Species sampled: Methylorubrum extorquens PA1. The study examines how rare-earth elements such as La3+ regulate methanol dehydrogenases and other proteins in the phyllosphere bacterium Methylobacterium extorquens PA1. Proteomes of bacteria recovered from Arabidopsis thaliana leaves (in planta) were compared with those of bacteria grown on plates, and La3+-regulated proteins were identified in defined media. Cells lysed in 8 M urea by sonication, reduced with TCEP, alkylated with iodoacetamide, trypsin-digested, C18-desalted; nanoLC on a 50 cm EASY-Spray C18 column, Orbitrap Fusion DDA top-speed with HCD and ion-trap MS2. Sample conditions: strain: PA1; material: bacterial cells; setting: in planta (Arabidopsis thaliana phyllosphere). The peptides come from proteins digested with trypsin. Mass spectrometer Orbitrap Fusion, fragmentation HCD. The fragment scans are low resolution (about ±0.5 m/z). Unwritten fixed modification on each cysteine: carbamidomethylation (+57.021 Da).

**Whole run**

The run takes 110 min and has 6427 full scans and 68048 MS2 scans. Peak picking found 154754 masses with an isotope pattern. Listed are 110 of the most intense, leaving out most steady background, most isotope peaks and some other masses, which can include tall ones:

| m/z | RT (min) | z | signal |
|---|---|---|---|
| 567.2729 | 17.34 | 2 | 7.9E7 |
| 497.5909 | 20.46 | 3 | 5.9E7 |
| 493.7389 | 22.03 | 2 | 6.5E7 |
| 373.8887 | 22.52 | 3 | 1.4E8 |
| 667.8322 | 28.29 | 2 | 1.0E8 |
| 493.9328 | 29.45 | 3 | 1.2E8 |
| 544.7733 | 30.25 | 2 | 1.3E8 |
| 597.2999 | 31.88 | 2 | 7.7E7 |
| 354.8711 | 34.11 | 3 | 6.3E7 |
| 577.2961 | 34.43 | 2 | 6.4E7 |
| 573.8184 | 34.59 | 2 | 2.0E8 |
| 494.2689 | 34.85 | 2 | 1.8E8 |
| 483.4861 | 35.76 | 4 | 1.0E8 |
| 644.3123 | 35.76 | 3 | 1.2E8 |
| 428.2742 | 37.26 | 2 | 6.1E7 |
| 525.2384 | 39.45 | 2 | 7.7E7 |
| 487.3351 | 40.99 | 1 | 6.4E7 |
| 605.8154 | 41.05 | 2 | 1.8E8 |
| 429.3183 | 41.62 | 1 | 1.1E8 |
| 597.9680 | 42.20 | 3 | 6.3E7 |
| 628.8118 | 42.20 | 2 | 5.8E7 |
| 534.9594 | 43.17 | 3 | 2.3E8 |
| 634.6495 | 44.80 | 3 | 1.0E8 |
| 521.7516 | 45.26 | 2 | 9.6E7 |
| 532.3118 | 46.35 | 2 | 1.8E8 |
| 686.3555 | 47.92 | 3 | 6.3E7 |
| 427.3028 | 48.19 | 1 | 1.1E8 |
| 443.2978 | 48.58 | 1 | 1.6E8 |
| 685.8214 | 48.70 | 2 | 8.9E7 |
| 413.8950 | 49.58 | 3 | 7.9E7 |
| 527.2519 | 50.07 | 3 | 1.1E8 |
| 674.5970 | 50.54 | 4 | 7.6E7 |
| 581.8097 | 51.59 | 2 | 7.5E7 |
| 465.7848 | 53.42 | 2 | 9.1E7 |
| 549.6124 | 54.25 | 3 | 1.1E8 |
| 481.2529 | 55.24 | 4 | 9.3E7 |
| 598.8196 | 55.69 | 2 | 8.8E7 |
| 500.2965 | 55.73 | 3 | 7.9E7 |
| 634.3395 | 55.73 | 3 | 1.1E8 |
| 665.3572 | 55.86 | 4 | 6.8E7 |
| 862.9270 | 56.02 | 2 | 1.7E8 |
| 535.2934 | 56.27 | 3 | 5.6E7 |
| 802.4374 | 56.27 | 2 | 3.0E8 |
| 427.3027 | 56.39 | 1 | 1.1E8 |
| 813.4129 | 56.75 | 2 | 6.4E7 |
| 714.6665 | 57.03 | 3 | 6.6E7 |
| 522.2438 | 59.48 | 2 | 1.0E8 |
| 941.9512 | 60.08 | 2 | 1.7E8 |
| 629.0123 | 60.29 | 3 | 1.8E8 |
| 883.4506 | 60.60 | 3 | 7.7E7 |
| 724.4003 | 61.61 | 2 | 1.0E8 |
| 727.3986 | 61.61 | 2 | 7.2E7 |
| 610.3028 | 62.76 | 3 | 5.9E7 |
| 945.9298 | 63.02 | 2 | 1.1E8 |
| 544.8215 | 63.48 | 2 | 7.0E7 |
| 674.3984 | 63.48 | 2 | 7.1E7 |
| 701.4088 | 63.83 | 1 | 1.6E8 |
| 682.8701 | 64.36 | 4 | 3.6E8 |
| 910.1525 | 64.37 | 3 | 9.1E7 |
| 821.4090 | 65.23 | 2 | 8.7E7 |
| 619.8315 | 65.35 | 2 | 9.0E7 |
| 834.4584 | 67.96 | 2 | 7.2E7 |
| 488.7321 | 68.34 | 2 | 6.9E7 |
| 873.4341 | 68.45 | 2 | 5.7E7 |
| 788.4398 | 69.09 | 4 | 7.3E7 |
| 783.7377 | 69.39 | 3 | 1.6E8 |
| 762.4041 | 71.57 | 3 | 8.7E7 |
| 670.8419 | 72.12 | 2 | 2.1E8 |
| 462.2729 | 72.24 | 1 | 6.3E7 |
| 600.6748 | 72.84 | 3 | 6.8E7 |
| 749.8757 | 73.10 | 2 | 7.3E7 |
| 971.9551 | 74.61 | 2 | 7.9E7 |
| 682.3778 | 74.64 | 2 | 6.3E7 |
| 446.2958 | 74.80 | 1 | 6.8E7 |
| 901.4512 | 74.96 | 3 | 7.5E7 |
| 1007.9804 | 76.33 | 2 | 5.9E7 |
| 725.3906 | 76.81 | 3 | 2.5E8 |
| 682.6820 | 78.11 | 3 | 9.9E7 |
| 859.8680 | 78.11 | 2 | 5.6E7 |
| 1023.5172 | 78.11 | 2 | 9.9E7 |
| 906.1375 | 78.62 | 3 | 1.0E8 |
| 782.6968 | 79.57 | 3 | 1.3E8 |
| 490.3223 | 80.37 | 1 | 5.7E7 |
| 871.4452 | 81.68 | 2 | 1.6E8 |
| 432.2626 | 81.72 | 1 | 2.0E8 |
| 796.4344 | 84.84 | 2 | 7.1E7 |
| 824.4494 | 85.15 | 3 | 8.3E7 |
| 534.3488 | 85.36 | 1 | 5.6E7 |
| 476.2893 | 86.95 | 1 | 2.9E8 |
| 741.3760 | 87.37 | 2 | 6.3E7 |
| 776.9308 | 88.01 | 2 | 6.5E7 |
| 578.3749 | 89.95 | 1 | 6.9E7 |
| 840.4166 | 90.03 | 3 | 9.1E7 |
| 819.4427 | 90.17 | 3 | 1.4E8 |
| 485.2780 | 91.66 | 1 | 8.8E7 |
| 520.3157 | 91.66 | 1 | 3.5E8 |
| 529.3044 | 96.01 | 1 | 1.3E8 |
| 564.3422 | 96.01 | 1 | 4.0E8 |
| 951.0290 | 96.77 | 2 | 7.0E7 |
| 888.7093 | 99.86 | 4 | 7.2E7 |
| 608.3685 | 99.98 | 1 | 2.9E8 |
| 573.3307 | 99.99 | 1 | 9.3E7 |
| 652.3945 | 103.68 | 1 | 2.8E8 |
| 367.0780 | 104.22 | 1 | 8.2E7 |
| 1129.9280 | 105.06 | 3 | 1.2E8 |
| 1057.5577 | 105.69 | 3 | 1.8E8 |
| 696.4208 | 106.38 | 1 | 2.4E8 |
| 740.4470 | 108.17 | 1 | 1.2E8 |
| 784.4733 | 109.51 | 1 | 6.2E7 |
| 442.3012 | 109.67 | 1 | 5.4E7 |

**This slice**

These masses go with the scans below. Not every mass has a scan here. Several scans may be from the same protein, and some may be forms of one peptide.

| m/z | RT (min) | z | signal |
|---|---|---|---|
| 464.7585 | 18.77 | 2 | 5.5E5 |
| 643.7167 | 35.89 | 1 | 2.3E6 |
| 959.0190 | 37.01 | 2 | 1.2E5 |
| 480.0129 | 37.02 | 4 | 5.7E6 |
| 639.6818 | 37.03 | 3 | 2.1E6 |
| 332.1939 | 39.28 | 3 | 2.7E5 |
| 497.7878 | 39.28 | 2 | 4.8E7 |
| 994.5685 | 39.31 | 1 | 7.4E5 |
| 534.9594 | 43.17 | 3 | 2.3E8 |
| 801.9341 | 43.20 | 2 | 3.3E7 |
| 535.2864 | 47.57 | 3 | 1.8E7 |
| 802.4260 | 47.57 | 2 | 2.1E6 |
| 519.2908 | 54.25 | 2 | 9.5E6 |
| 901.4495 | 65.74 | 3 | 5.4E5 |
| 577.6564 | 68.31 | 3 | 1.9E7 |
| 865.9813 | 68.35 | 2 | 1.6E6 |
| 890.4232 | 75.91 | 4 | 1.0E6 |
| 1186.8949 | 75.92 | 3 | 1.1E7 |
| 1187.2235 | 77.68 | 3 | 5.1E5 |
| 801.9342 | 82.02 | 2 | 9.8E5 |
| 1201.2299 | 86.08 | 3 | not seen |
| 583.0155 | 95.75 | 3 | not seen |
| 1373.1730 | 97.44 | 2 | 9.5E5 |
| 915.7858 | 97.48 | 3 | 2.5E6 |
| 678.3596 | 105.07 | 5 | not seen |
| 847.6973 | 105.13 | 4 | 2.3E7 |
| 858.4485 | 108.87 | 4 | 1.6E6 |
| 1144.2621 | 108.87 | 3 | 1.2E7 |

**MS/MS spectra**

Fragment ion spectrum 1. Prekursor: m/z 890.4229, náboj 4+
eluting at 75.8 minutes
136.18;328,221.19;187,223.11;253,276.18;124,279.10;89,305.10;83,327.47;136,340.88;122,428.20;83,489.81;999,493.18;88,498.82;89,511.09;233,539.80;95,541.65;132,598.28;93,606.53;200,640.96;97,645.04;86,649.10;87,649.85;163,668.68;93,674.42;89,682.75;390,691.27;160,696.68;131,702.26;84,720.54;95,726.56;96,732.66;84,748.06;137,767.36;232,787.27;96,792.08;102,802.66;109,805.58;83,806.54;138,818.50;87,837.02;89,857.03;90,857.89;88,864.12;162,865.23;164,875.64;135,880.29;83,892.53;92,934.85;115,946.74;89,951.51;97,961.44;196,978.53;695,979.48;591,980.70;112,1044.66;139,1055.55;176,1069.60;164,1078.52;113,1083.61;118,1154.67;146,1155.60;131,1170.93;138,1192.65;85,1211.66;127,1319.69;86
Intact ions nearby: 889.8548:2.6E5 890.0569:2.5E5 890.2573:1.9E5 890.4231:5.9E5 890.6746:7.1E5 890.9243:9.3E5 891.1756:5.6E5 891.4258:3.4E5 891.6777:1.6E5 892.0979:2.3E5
Peaks accounted for: y2 = 276.18, y6 = 767.36, y8 = 978.53, y8++ = 489.81, y10 = 1192.65, b9 = 1055.55, b10 = 1154.67, b11 = 1211.66, b11++ = 606.53, b12++ = 649.85, b15++ = 805.58, b17++ = 892.53, a2 = 223.11, y8-NH3 or b19-H2O++ = 961.44, Imm-Y = 136.18, b10 M+1 = 1155.60
Candidate: SYDYDGRVVVGSTLPSSGVTYYDVPNDYNVTR
Conf.: probable, 90%
Source protein: DUF1236 domain-containing protein (BK022_06895, A0A1S1P7H2, Methylorubrum extorquens)

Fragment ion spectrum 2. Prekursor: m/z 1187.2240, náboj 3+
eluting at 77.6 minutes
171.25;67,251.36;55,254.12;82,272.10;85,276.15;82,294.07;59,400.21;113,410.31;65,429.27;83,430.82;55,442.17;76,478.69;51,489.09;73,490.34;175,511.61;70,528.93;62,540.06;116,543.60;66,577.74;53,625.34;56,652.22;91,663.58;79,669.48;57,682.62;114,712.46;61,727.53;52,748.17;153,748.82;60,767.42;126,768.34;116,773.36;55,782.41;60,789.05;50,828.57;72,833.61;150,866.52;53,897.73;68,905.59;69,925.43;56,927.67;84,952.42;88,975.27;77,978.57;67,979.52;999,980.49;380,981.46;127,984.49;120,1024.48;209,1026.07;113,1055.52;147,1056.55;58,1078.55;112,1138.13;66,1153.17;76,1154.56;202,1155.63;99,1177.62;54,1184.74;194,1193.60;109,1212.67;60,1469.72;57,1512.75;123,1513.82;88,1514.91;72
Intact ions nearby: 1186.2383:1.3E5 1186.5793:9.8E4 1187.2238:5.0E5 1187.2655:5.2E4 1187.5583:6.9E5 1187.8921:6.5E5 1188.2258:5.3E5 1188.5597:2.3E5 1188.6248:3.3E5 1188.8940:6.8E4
Relative to scan 1, this peptide measures about 0.99 Da heavier. Recurring here: scan 1's b9, b10, y2 and y6.
Peaks accounted for: y2 = 276.15, y6 = 767.42, y8 = 979.52, y8++ = 490.34, y9 = 1078.55, y9++ = 540.06, y10 = 1193.60, y18++ = 1024.48, b7++ = 429.27, b8++ = 478.69, b9 = 1055.52, b10 = 1154.56, b10++ = 577.74, b14 = 1512.75, y8 M+1 = 980.49, b9 M+1 = 1056.55, b10 M+1 = 1155.63, b14 M+1 = 1513.82
Candidate: SYDYDGRVVVGSTLPSSGVTYYDVPN(+0.98)DYNVTR
Conf.: probable, 85%
Source protein: DUF1236 domain-containing protein (BK022_06895, A0A1S1P7H2, Methylorubrum extorquens)

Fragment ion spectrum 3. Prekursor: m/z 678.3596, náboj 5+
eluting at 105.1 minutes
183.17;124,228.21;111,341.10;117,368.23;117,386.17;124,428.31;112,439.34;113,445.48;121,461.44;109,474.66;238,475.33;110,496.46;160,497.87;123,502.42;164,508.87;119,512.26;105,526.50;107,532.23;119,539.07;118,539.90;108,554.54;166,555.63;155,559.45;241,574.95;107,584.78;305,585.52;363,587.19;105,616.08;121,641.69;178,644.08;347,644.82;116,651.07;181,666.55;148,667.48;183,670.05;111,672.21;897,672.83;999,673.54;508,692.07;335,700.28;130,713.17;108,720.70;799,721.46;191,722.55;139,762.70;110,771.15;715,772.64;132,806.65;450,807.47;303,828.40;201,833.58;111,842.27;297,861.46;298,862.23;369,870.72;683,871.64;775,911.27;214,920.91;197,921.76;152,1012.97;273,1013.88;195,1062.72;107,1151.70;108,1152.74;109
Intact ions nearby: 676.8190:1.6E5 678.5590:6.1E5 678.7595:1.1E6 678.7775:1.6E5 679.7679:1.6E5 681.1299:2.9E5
Peaks accounted for: y3 = 428.31, y5 = 672.21, y7 = 828.40, y11++ = 584.78, y13++ = 692.07, y16++ = 806.65, y18++ = 870.72, y22++ = 1012.97, b8 = 700.28, y6 or b9 = 771.15
Candidate: GAQEGADAAGPIGGIVGGAVGAATGTIGGILGVEDRPR
Conf.: probable, 90%
Source protein: DUF1236 domain-containing protein (BK022_06895, A0A1S1P7H2, Methylorubrum extorquens)

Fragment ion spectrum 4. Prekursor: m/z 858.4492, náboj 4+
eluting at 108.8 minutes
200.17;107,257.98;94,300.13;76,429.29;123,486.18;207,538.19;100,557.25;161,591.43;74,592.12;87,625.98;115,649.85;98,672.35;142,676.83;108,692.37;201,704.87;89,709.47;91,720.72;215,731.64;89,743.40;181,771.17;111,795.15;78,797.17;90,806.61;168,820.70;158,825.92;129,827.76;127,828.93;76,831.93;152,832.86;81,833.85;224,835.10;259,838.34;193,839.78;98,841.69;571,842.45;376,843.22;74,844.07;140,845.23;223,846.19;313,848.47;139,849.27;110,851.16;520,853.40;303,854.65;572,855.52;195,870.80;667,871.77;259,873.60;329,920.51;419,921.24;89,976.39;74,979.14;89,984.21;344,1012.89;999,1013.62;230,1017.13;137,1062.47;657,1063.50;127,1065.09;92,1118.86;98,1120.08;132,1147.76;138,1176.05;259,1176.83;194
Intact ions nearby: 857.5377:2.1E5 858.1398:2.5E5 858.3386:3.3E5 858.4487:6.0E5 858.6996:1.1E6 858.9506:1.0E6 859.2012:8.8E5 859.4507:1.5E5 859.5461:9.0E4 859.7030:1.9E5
Compared with scan 3, the neutral mass is about 43.01 Da heavier. Shared peaks include scan 3's y16++, y18++ and y22++. Moved by the same mass: that scan's b8 to 743.40.
Peaks accounted for: y14++ = 720.72, y16++ = 806.61, y18++ = 870.80, y21++ = 984.21, y22++ = 1012.89, y23++ = 1062.47, y24++ = 1118.86, y26++ = 1176.05, y29+++ = 873.60, b3 = 300.13, b4 = 429.29, b5 = 486.18, b6 = 557.25, b8 = 743.40, b19++ = 797.17, b10-H2O = 853.40, y5 or b7 = 672.35
Candidate: (+43.01)-GAQEGADAAGPIGGIVGGAVGAATGTIGGILGVEDRPR
Conf.: likely, 80%
Source protein: DUF1236 domain-containing protein (BK022_06895, A0A1S1P7H2, Methylorubrum extorquens), if the peptide is right

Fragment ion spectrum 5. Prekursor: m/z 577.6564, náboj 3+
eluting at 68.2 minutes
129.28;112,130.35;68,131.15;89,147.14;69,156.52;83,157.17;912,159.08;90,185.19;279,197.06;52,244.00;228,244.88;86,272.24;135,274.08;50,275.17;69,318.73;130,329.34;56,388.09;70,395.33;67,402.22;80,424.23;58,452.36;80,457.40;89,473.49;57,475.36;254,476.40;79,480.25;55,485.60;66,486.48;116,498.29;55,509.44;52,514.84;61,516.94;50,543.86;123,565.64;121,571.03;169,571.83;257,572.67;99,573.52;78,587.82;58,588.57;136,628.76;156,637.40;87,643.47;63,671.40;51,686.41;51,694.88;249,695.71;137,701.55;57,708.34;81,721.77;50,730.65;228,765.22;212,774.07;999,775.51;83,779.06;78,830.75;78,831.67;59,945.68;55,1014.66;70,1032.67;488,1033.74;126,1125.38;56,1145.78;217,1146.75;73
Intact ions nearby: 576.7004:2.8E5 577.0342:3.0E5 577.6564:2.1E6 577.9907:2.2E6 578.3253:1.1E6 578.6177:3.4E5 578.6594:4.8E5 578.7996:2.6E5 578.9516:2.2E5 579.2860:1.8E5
Peaks accounted for: y1 = 147.14, y2 = 275.17, y4 = 475.36, y5 = 588.57, y6 = 701.55, y8 = 945.68, y8++ = 473.49, y9 = 1032.67, y9++ = 516.94, y10 = 1145.78, y11++ = 637.40, y12++ = 694.88, y13++ = 730.65, y14++ = 774.07, b2 = 185.19, b3 = 272.24, y4-H2O = 457.40, y9-H2O = 1014.66, y14-H2O++ = 765.22, a2 = 157.17, a7 = 671.40, precursor-H2O+++ = 571.83, y4 M+1 = 476.40, y9 M+1 = 1033.74, y10 M+1 = 1146.75
Candidate: ALSADQLSDELISLKK
Conf.: confident, 99%
Source protein: Large ribosomal subunit protein uL29 (rpmC, A0A1S1P9L8, Methylorubrum extorquens)

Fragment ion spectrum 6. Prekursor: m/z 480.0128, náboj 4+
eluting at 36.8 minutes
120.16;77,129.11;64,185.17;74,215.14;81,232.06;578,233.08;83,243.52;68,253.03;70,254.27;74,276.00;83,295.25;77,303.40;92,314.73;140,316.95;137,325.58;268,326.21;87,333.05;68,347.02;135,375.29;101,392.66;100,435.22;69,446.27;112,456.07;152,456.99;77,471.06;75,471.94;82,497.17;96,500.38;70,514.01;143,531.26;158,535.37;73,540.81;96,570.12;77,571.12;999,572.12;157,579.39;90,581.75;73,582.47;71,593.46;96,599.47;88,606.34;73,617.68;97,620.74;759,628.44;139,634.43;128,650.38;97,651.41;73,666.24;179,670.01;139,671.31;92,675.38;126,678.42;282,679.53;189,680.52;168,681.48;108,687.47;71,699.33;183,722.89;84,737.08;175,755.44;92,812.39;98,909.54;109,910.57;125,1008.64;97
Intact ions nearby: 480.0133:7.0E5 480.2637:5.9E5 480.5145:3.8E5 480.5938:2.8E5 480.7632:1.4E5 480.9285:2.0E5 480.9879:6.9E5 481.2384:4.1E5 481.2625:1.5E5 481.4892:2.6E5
Peaks accounted for: y2 = 232.06, y3 = 347.02, y7 = 755.44, y8++ = 456.07, y9++ = 514.01, y10++ = 571.12, y12++ = 670.01, b5 = 579.39, b6 = 678.42, y4 or b8++ = 446.27, y11++ or y16+++ = 620.74
Candidate: GTRYTVVNDRPVLVDGR
Conf.: confident, 99%
Source protein: DUF1236 domain-containing protein (BK022_06895, A0A1S1P7H2, Methylorubrum extorquens)

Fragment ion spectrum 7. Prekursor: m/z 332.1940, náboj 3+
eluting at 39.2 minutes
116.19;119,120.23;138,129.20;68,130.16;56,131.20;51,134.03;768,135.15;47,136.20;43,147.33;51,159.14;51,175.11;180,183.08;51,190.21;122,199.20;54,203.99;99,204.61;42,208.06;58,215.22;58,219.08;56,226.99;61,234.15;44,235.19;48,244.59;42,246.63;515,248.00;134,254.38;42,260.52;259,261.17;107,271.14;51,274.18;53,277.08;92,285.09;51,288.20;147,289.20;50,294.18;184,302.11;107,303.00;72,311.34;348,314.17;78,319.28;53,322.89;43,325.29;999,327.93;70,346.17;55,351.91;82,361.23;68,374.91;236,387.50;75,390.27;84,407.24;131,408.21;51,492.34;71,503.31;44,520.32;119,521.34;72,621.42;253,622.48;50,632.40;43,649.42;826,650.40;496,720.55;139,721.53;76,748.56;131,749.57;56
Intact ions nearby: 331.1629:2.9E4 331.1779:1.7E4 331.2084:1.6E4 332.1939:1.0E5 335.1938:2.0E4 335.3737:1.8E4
Peaks accounted for: y1 = 134.03, y3 = 346.17, b2 = 294.18, b3 = 407.24, b4 = 520.32, b4++ = 260.52, b5 = 649.42, b5++ = 325.29, b6 = 748.56, b6++ = 374.91, b7+++ = 288.20, b2-NH3 = 277.08, b3-NH3 = 390.27, b3 M+1 = 408.21, b6 M+1 = 749.57
Candidate: HRIIEVLD
Conf.: confident, 99%
Source protein: DUF1236 domain-containing protein (BK022_06895, A0A1S1P7H2, Methylorubrum extorquens)

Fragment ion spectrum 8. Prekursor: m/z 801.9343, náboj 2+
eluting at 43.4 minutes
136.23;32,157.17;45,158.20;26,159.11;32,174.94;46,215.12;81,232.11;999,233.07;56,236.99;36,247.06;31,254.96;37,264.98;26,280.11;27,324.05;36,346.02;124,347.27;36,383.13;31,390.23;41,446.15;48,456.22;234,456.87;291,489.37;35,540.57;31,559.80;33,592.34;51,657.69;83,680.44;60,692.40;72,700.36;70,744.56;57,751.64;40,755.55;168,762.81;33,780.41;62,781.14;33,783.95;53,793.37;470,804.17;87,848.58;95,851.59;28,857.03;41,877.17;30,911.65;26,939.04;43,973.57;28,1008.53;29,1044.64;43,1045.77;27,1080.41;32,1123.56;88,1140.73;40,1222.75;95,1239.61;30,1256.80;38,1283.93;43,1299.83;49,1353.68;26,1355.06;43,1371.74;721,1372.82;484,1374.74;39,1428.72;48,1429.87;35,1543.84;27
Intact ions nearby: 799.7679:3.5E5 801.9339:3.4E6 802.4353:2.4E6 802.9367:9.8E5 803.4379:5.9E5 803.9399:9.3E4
Compared with scan 6, this peptide measures about 314.17 Da lighter. The peaks in common include scan 6's y2, y7 and y8++. Moved by the same mass: scan 6's b5 to 264.98 (b2 here).
Peaks accounted for: y1 = 174.94, y2 = 232.11, y4 = 446.15, y7 = 755.55, y8 = 911.65, y8++ = 456.22, b2 = 264.98, b6 = 692.40, b7 = 848.58, b9 = 1044.64, b11 = 1256.80, b12 = 1371.74, b13 = 1428.72, y1-H2O = 157.17, y2-NH3 = 215.12, y9-H2O = 1008.53, y10-NH3 = 1123.56, y11-NH3 = 1222.75, b2-H2O = 247.06, b3-H2O = 346.02, b12-H2O = 1353.68, a2 = 236.99, precursor-H2O++ = 793.37, b9 M+1 = 1045.77, b12 M+1 = 1372.82, b13 M+1 = 1429.87
Candidate: YTVVNDRPVLVDGR
Conf.: confident, 99%
Source protein: DUF1236 domain-containing protein (BK022_06895, A0A1S1P7H2, Methylorubrum extorquens)

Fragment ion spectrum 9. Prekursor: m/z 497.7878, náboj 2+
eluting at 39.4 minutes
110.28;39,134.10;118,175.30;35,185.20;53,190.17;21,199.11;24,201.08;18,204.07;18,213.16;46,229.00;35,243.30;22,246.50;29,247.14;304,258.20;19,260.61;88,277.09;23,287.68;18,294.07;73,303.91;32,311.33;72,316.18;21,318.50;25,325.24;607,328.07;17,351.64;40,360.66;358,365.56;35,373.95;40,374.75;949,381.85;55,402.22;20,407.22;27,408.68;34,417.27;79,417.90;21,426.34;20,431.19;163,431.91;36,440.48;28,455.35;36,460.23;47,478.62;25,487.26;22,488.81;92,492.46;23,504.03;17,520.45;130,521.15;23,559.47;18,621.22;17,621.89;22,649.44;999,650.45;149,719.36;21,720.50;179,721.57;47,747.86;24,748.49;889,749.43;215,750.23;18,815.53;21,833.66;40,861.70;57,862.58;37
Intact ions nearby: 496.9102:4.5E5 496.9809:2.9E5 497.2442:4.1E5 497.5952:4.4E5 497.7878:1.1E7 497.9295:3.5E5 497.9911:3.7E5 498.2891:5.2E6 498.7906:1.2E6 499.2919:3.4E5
The same neutral mass as scan 7, in a different charge state and at about the same time. Recurring here: scan 7's b3, b4, b4++, b5, b5++, b6, b6++ and y1.
Peaks accounted for: y1 = 134.10, y2 = 247.14, b3 = 407.22, b4 = 520.45, b4++ = 260.61, b5 = 649.44, b5++ = 325.24, b6 = 748.49, b6++ = 374.75, b7 = 861.70, b7++ = 431.19, b2-NH3 = 277.09, a6 = 720.50, precursor-H2O++ = 488.81, b5 M+1 = 650.45, b6 M+1 = 749.43, b7 M+1 = 862.58
Candidate: HRIIEVLD
Conf.: confident, 99%
Source protein: DUF1236 domain-containing protein (BK022_06895, A0A1S1P7H2, Methylorubrum extorquens)

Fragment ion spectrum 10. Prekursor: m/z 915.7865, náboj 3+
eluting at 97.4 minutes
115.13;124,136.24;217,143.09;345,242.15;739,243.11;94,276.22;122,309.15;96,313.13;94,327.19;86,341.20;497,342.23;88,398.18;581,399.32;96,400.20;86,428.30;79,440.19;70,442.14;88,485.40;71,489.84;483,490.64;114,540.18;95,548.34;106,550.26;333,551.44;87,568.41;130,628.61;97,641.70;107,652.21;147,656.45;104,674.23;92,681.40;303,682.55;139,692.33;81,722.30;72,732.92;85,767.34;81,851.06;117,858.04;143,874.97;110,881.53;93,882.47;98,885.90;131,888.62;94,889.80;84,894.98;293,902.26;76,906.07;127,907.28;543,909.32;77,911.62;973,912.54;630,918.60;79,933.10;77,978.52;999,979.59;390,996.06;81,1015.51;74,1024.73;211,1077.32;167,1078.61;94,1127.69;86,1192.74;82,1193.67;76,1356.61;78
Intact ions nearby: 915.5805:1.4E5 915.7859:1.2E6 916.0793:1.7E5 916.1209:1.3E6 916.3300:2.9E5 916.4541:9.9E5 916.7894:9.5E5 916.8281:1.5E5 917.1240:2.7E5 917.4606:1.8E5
Relative to scan 1, this peptide measures about 813.32 Da lighter. Shared peaks include that scan's y2, y6, y8, y8++ and y10. Moved by the same mass: scan 1's b9 to 242.15 (b2 here), b10 to 341.20 (b3 here), b11 to 398.18 (b4 here).
Peaks accounted for: y2 = 276.22, y5 = 652.21, y6 = 767.34, y7 = 881.53, y8 = 978.52, y8++ = 489.84, y9 = 1077.32, y10 = 1192.74, y15++ = 888.62, b1 = 143.09, b2 = 242.15, b3 = 341.20, b4 = 398.18, b5 = 485.40, b18++ = 933.10, y14-H2O++ = 851.06, b6-H2O = 568.41, b7-H2O = 681.40, a1 = 115.13, a3 = 313.13, Imm-Y = 136.24, b4 M+1 = 399.32, b7-H2O M+1 = 682.55, y8 M+1 = 979.59, y10 M+1 = 1193.67
Candidate: (+43.01)-VVVGSTLPSSGVTYYDVPNDYNVTR
Conf.: probable, 90%
Source protein: DUF1236 domain-containing protein (BK022_06895, A0A1S1P7H2, Methylorubrum extorquens)

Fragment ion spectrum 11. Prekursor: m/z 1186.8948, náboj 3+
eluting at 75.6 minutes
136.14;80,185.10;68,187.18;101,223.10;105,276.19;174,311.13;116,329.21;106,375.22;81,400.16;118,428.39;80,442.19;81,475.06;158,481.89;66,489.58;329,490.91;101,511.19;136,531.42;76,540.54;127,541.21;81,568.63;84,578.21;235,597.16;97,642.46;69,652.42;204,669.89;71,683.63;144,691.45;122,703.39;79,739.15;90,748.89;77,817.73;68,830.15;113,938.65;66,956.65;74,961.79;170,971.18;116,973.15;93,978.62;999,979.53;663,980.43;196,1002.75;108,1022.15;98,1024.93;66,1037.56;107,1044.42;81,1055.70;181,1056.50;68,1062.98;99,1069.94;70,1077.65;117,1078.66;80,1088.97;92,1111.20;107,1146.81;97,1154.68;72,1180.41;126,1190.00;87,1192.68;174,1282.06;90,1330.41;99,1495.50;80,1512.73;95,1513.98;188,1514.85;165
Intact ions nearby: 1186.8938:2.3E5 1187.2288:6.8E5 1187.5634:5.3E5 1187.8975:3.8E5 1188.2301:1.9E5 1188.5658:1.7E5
The same neutral mass as scan 1, in a different charge state and at about the same time. Recurring here: scan 1's b9, b10, y2, y8 and y10.
Peaks accounted for: y2 = 276.19, y3 = 375.22, y4 = 489.58, y5 = 652.42, y8 = 978.62, y9 = 1077.65, y10 = 1192.68, b8 = 956.65, b9 = 1055.70, b10 = 1154.68, b10++ = 578.21, b14 = 1512.73, b4-H2O = 511.19, b8-H2O = 938.65, b9-H2O = 1037.56, b19-H2O++ = 961.79, Imm-Y = 136.14, y8 M+1 = 979.53, b9 M+1 = 1056.50, y9 M+1 = 1078.66
Candidate: SYDYDGRVVVGSTLPSSGVTYYDVPNDYNVTR
Conf.: probable, 90%
Source protein: DUF1236 domain-containing protein (BK022_06895, A0A1S1P7H2, Methylorubrum extorquens)

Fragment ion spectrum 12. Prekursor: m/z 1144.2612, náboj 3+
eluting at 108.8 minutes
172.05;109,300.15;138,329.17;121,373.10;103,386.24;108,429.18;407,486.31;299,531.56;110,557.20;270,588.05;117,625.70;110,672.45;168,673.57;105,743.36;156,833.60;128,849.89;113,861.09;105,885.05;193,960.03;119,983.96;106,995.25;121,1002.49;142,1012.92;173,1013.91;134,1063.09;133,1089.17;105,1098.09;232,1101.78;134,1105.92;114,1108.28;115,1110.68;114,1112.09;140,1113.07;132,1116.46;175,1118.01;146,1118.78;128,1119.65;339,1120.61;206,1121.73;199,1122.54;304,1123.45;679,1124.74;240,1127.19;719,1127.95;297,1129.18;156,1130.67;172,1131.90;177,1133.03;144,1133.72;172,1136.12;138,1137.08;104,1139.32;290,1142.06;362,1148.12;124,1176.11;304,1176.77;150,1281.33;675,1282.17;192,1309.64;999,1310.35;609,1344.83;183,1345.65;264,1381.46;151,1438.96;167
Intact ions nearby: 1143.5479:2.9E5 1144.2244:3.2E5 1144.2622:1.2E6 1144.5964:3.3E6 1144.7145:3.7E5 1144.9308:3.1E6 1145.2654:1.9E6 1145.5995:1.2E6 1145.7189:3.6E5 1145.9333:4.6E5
Peaks accounted for: y6++ = 386.24, y21++ = 983.96, y22++ = 1012.92, y26++ = 1176.11, y29++ = 1309.64, y30++ = 1344.83, b2 = 172.05, b3 = 300.15, b4 = 429.18, b5 = 486.31, b6 = 557.20, b8 = 743.36, b27-H2O++ = 1123.45, y5 or b7 = 672.45
Candidate: (+43.01)-GAQEGADAAGPIGGIVGGAVGAATGTIGGILGVEDRPR
Conf.: possible, 40%
Source protein: DUF1236 domain-containing protein (BK022_06895, A0A1S1P7H2, Methylorubrum extorquens), if the peptide is right

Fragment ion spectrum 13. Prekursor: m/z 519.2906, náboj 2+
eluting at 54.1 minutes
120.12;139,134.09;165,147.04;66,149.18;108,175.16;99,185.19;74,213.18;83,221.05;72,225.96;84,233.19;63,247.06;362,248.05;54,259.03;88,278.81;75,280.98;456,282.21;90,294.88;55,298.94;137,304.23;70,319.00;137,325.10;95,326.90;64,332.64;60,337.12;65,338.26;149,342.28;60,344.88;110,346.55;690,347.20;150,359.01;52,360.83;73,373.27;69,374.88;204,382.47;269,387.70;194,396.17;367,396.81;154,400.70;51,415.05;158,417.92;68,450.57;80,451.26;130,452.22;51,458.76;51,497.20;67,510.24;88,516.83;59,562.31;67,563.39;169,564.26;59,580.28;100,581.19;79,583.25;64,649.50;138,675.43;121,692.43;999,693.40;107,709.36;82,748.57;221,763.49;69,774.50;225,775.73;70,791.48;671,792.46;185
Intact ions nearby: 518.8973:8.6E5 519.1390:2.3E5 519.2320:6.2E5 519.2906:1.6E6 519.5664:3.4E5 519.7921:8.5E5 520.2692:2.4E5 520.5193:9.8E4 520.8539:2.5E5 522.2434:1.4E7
Compared with scan 9, the neutral mass is about 43.01 Da heavier. The peaks in common include that scan's y1 and y2. Moved by the same mass, divided by the ion's charge: that scan's b4 to 563.39, b5 to 692.43, b6 to 791.48, b6++ to 396.17.
Peaks accounted for: y1 = 134.09, y2 = 247.06, b2 = 337.12, b4 = 563.39, b5 = 692.43, b6 = 791.48, b6++ = 396.17, b5-NH3 = 675.43, b6-NH3 = 774.50, a6 = 763.49, precursor-H2O++ = 510.24, b4 M+1 = 564.26, b5 M+1 = 693.40, b6 M+1 = 792.46
Candidate: (+43.01)-HRIIEVLD
Conf.: likely, 65%
Source protein: DUF1236 domain-containing protein (BK022_06895, A0A1S1P7H2, Methylorubrum extorquens), if the peptide is right

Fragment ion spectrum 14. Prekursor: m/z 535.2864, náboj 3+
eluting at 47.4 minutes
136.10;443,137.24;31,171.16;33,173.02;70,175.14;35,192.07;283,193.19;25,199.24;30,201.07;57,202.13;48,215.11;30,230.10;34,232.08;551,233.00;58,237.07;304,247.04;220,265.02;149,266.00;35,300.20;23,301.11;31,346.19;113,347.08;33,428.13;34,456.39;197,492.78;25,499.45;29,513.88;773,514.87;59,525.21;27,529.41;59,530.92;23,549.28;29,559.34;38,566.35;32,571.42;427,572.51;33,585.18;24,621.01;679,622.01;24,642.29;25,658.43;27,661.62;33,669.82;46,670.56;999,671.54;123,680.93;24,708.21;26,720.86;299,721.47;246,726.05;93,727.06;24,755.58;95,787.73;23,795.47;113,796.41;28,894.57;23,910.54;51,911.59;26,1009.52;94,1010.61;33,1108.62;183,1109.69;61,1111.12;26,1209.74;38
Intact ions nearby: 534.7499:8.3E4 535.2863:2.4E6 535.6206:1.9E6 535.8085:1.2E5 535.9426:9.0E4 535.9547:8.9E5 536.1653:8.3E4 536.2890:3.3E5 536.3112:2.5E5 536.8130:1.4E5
Against scan 8, the neutral mass is about 0.98 Da heavier. The peaks in common include scan 8's b2, y1, y2, y7 and y8++.
Peaks accounted for: y1 = 175.14, y2 = 232.08, y5 = 559.34, y6 = 658.43, y7 = 755.58, y8++ = 456.39, y9++ = 513.88, y10++ = 571.42, y11++ = 621.01, y12++ = 670.56, y13++ = 720.86, b2 = 265.02, y2-NH3 = 215.11, y4-H2O = 428.13, y9-NH3 = 1009.52, b2-H2O = 247.04, b3-H2O = 346.19, a2 = 237.07, Imm-Y = 136.10, y9-NH3 M+1 = 1010.61
Candidate: YTVVN(+0.98)DRPVLVDGR
Conf.: confident, 99%
Source protein: DUF1236 domain-containing protein (BK022_06895, A0A1S1P7H2, Methylorubrum extorquens)

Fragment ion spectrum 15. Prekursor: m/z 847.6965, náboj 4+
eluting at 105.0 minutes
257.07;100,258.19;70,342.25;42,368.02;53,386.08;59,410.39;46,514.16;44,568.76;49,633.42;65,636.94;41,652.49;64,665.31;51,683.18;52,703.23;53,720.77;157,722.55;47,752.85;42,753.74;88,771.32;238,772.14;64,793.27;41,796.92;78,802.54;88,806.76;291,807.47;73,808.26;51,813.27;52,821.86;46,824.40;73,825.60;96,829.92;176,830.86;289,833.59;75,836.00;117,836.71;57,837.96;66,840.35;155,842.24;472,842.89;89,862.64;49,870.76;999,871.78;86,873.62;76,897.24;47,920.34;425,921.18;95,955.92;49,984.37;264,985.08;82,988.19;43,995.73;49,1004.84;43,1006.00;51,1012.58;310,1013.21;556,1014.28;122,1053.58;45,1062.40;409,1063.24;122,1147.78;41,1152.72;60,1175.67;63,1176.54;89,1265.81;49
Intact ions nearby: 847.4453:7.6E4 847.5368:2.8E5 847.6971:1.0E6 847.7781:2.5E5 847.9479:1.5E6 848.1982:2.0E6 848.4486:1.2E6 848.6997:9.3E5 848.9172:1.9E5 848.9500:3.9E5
Same neutral mass as scan 3, in a different charge state and at about the same time. Shared peaks include scan 3's y16++, y18++ and y22++.
Peaks accounted for: y14++ = 720.77, y16++ = 806.76, y17++ = 842.24, y18++ = 870.76, y19++ = 920.34, y21++ = 984.37, y22++ = 1012.58, y23++ = 1062.40, y26++ = 1175.67, b3 = 257.07, b6 = 514.16, b4-H2O = 368.02, y6 or b9 = 771.32
Candidate: GAQEGADAAGPIGGIVGGAVGAATGTIGGILGVEDRPR
Conf.: probable, 90%
Source protein: DUF1236 domain-containing protein (BK022_06895, A0A1S1P7H2, Methylorubrum extorquens)

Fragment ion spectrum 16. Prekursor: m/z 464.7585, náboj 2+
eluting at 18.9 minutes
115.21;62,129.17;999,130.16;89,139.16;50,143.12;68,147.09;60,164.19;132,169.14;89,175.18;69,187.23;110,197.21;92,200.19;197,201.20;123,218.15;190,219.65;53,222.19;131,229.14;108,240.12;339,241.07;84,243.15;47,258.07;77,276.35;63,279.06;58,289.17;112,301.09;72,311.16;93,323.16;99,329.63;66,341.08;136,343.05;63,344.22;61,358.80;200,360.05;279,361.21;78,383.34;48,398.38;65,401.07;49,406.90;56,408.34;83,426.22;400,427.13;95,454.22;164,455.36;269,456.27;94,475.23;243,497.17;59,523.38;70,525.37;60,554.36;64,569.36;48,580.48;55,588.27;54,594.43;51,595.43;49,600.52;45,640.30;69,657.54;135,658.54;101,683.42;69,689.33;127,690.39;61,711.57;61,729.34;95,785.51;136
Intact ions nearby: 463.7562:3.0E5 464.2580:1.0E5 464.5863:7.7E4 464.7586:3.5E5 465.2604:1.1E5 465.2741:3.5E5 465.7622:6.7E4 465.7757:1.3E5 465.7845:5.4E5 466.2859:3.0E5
Peaks accounted for: y2 = 218.15, y3 = 289.17, y4 = 360.05, y5 = 475.23, y6 = 588.27, y7 = 689.33, b2 = 240.12, b3 = 341.08, b4 = 454.22, b5 = 569.36, b6 = 640.30, y2-H2O = 200.19, b2-H2O = 222.19, b3-H2O = 323.16, a4 = 426.22, y4 M+1 = 361.21, y7 M+1 = 690.39
Candidate: (-17.03)-QKTLDAAKA
Conf.: confident, 99%
Source protein: Large ribosomal subunit protein uL29 (rpmC, A0A1S1P9L8, Methylorubrum extorquens)

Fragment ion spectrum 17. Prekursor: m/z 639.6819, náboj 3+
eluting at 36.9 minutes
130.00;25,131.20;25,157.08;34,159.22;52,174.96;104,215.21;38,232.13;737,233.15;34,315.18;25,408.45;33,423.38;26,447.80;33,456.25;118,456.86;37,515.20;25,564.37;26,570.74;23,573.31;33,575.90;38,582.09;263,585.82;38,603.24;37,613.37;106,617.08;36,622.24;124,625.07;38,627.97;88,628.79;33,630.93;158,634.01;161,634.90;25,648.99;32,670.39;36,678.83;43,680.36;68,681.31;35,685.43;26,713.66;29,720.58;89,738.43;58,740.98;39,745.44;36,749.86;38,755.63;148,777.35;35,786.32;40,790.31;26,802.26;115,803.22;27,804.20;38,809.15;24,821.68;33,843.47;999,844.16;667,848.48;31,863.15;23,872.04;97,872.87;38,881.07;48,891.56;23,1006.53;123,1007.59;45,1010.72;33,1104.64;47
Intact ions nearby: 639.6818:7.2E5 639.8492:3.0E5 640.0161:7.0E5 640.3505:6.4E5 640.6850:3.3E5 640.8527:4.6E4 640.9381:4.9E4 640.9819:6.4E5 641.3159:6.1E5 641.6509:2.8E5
Same neutral mass as scan 6, at another charge and at about the same time. Recurring here: that scan's y2, y7 and y8++.
Peaks accounted for: y1 = 174.96, y2 = 232.13, y7 = 755.63, y8++ = 456.25, y13++ = 720.58, y14++ = 802.26, b2 = 159.22, b3 = 315.18, b8 = 891.56, b9 = 1006.53, b10++ = 582.09, b15++ = 843.47, b16++ = 872.04, a2 = 131.20, precursor-H2O+++ = 634.01, b9 M+1 = 1007.59
Candidate: GTRYTVVNDRPVLVDGR
Conf.: confident, 99%
Source protein: DUF1236 domain-containing protein (BK022_06895, A0A1S1P7H2, Methylorubrum extorquens)

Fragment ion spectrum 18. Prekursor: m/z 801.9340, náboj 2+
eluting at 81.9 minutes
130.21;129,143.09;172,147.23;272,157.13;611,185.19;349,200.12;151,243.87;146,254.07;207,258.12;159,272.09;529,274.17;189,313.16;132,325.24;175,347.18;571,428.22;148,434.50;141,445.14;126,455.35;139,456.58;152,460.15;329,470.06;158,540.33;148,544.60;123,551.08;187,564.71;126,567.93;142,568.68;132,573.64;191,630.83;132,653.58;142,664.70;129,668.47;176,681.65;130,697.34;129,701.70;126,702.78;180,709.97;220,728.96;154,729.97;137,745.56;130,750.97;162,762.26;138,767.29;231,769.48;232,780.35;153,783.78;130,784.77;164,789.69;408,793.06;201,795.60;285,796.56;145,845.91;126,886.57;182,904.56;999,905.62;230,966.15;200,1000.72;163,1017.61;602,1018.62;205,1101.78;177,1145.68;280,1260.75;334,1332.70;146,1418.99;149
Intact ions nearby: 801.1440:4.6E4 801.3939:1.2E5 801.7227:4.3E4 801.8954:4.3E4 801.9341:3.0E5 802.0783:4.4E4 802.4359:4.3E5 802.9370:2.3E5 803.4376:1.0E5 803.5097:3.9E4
Compared with scan 5, the neutral mass is about 128.09 Da lighter. Recurring here: that scan's b2, b3 and y1. Moved by the same mass, divided by the ion's charge: scan 5's y4 to 347.18 (y3 here), y5 to 460.15 (y4 here), y9 to 904.56 (y8 here), y10 to 1017.61 (y9 here), y12++ to 630.83 (y11++ here).
Peaks accounted for: y1 = 147.23, y3 = 347.18, y4 = 460.15, y8 = 904.56, y9 = 1017.61, y10 = 1145.68, y11 = 1260.75, y11++ = 630.83, y13 = 1418.99, y13++ = 709.97, b2 = 185.19, b3 = 272.09, y1-NH3 = 130.21, y8-H2O = 886.57, b3-H2O = 254.07, b4-H2O = 325.24, b8-NH3 = 769.48, a2 = 157.13, y5 or y10++ = 573.64, precursor-H2O++ = 793.06, y8 M+1 = 905.62, y9 M+1 = 1018.62
Candidate: ALSADQLSDELISLK
Conf.: confident, 99%
Source protein: Large ribosomal subunit protein uL29 (rpmC, A0A1S1P9L8, Methylorubrum extorquens)

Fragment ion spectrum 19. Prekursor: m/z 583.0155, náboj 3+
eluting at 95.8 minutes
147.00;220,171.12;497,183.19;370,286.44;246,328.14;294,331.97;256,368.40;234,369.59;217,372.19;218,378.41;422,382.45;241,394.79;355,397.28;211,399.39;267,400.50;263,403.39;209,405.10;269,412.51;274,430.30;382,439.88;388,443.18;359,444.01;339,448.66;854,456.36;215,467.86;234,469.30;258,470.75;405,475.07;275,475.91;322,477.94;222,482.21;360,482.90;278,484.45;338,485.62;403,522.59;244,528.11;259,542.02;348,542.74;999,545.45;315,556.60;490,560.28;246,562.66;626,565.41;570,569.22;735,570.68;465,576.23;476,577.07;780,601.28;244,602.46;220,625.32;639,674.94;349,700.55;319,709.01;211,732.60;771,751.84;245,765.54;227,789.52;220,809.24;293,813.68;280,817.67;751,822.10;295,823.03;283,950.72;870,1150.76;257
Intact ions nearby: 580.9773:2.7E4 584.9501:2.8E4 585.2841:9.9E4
Peaks accounted for: y5 = 569.22, y6 = 700.55, y7 = 813.68, y8 = 950.72, y8++ = 475.91, y10 = 1150.76, y10++ = 576.23, y11++ = 625.32, y12++ = 674.94, y13++ = 732.60, y15++ = 817.67, y15+++ = 545.45, b2 = 171.12, b9++ = 467.86, b14++ = 751.84, b8++ or b4 = 399.39, precursor-H2O+++ = 577.07
Candidate: LGLDVVTVHLMPLLAR
Conf.: confident, 99%
Source protein: Glycosyltransferase (KEC54_12130, A0AAX3WNF6, Methylorubrum extorquens)

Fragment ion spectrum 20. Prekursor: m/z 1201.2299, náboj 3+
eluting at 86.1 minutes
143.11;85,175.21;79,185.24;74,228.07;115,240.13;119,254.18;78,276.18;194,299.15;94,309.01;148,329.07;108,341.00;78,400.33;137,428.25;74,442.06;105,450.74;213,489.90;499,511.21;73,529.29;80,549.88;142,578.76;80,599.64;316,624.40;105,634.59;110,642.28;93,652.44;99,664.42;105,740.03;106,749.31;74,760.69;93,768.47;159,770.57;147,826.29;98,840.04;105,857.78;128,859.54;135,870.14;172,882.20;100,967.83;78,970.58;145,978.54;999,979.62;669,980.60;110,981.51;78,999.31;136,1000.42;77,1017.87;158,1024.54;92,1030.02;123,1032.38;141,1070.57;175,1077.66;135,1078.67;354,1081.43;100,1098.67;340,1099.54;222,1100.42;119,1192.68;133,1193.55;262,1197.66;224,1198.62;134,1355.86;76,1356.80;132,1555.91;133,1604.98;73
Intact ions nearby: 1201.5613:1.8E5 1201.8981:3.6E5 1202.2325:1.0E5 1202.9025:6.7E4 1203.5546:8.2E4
Peaks accounted for: none
Candidate: no reliable match

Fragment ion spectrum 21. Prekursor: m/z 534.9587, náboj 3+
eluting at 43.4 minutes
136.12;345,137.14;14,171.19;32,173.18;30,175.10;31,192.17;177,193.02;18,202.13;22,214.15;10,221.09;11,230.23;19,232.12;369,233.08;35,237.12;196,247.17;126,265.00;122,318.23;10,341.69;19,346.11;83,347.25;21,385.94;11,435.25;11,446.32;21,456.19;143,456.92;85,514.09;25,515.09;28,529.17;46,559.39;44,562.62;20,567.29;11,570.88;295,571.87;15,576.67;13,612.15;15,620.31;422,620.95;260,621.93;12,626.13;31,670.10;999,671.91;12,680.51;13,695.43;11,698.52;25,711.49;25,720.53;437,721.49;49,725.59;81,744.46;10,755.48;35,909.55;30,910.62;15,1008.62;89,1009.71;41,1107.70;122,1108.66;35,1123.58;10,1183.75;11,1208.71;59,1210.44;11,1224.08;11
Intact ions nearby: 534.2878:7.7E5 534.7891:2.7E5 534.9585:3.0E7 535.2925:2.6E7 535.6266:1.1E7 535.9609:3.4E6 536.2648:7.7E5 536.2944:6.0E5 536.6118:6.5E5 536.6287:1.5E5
The same neutral mass as scan 8, at another charge and at about the same time. The peaks in common include that scan's b2, y1, y2, y4, y7 and y8++.
Peaks accounted for: y1 = 175.10, y2 = 232.12, y4 = 446.32, y5 = 559.39, y7 = 755.48, y8++ = 456.19, y11++ = 620.31, y12++ = 670.10, y13++ = 720.53, b2 = 265.00, y9-H2O = 1008.62, y13-H2O++ = 711.49, b2-H2O = 247.17, b3-H2O = 346.11, a2 = 237.12, precursor-H2O+++ = 529.17, Imm-Y = 136.12, y9-H2O M+1 = 1009.71
Candidate: YTVVNDRPVLVDGR
Conf.: confident, 99%
Source protein: DUF1236 domain-containing protein (BK022_06895, A0A1S1P7H2, Methylorubrum extorquens)

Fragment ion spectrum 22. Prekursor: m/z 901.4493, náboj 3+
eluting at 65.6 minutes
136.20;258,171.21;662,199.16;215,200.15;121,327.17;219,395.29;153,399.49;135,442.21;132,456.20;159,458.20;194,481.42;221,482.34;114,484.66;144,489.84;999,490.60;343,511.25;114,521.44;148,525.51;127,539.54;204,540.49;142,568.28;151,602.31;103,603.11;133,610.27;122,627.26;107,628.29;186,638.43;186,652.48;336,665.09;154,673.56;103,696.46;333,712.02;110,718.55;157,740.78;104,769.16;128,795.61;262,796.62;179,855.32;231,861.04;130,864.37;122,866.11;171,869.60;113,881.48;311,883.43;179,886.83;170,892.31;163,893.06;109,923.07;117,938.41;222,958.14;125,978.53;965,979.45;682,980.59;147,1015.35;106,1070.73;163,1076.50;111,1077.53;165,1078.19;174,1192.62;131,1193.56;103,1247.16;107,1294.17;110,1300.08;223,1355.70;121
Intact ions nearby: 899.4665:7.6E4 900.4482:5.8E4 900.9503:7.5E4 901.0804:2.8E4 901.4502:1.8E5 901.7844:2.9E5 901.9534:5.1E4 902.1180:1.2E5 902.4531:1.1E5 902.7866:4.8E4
Compared with scan 10, this peptide measures about 43.01 Da lighter. The peaks in common include scan 10's y5, y7, y8, y8++, y9 and y10. Moved by the same mass: scan 10's b2 to 199.16, b5 to 442.21.
Peaks accounted for: y5 = 652.48, y7 = 881.48, y8 = 978.53, y8++ = 489.84, y9 = 1077.53, y9++ = 539.54, y10 = 1192.62, y11 = 1355.70, b2 = 199.16, b5 = 442.21, y7-NH3 = 864.37, b7-H2O = 638.43, a2 = 171.21, Imm-Y = 136.20, y8 M+1 = 979.45, y10 M+1 = 1193.56
Candidate: VVVGSTLPSSGVTYYDVPNDYNVTR
Conf.: probable, 90%
Source protein: DUF1236 domain-containing protein (BK022_06895, A0A1S1P7H2, Methylorubrum extorquens)

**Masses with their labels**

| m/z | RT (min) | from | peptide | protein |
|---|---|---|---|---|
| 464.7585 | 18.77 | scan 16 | (-17.03)-QKTLDAAKA | rpmC |
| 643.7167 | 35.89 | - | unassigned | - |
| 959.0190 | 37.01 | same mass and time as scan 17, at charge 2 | GTRYTVVNDRPVLVDGR | DUF1236 domain-containing protein (A0A1S1P7H2) |
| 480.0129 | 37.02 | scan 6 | GTRYTVVNDRPVLVDGR | DUF1236 domain-containing protein (A0A1S1P7H2) |
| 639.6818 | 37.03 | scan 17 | GTRYTVVNDRPVLVDGR | DUF1236 domain-containing protein (A0A1S1P7H2) |
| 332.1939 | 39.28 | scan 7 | HRIIEVLD | DUF1236 domain-containing protein (A0A1S1P7H2) |
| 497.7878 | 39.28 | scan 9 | HRIIEVLD | DUF1236 domain-containing protein (A0A1S1P7H2) |
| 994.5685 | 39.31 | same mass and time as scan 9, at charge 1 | HRIIEVLD | DUF1236 domain-containing protein (A0A1S1P7H2) |
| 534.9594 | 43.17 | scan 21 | YTVVNDRPVLVDGR | DUF1236 domain-containing protein (A0A1S1P7H2) |
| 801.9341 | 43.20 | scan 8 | YTVVNDRPVLVDGR | DUF1236 domain-containing protein (A0A1S1P7H2) |
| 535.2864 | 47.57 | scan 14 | YTVVN(+0.98)DRPVLVDGR | DUF1236 domain-containing protein (A0A1S1P7H2) |
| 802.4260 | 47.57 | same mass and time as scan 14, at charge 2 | YTVVN(+0.98)DRPVLVDGR | DUF1236 domain-containing protein (A0A1S1P7H2) |
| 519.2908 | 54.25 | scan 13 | (+43.01)-HRIIEVLD (uncertain) | DUF1236 domain-containing protein (A0A1S1P7H2), if the peptide is right |
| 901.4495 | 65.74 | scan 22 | VVVGSTLPSSGVTYYDVPNDYNVTR | DUF1236 domain-containing protein (A0A1S1P7H2) |
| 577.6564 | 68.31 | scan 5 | ALSADQLSDELISLKK | rpmC |
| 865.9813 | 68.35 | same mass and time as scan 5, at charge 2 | ALSADQLSDELISLKK | rpmC |
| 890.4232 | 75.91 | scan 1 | SYDYDGRVVVGSTLPSSGVTYYDVPNDYNVTR | DUF1236 domain-containing protein (A0A1S1P7H2) |
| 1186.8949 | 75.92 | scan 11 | SYDYDGRVVVGSTLPSSGVTYYDVPNDYNVTR | DUF1236 domain-containing protein (A0A1S1P7H2) |
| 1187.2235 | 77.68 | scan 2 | SYDYDGRVVVGSTLPSSGVTYYDVPN(+0.98)DYNVTR | DUF1236 domain-containing protein (A0A1S1P7H2) |
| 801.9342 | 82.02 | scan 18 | ALSADQLSDELISLK | rpmC |
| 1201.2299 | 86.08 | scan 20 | unassigned | - |
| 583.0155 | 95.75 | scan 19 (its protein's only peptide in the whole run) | LGLDVVTVHLMPLLAR | Glycosyltransferase (A0AAX3WNF6) (rests on one peptide) |
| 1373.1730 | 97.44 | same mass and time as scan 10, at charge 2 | (+43.01)-VVVGSTLPSSGVTYYDVPNDYNVTR | DUF1236 domain-containing protein (A0A1S1P7H2) |
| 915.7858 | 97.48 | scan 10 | (+43.01)-VVVGSTLPSSGVTYYDVPNDYNVTR | DUF1236 domain-containing protein (A0A1S1P7H2) |
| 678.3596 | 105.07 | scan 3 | GAQEGADAAGPIGGIVGGAVGAATGTIGGILGVEDRPR | DUF1236 domain-containing protein (A0A1S1P7H2) |
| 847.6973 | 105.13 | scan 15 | GAQEGADAAGPIGGIVGGAVGAATGTIGGILGVEDRPR | DUF1236 domain-containing protein (A0A1S1P7H2) |
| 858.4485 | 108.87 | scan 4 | (+43.01)-GAQEGADAAGPIGGIVGGAVGAATGTIGGILGVEDRPR (uncertain) | DUF1236 domain-containing protein (A0A1S1P7H2), if the peptide is right |
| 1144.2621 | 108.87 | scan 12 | (+43.01)-GAQEGADAAGPIGGIVGGAVGAATGTIGGILGVEDRPR (only a guess) | DUF1236 domain-containing protein (A0A1S1P7H2), if the peptide is right |

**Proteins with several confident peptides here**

- Scans 1, 2, 3, 6, 7, 8, 9, 10, 11, 14, 15, 17, 21 and 22: 6 peptides of DUF1236 domain-containing protein (BK022_06895, A0A1S1P7H2, Methylorubrum extorquens). These scans cover residues 32-69 and 81-137 of its 137 residues. Scans 4, 12 and 13 may belong here too.
- Scans 5, 16 and 18: 3 peptides of Large ribosomal subunit protein uL29 (rpmC, A0A1S1P9L8, Methylorubrum extorquens). These scans cover residues 12-27 and 63-71 of its 71 residues.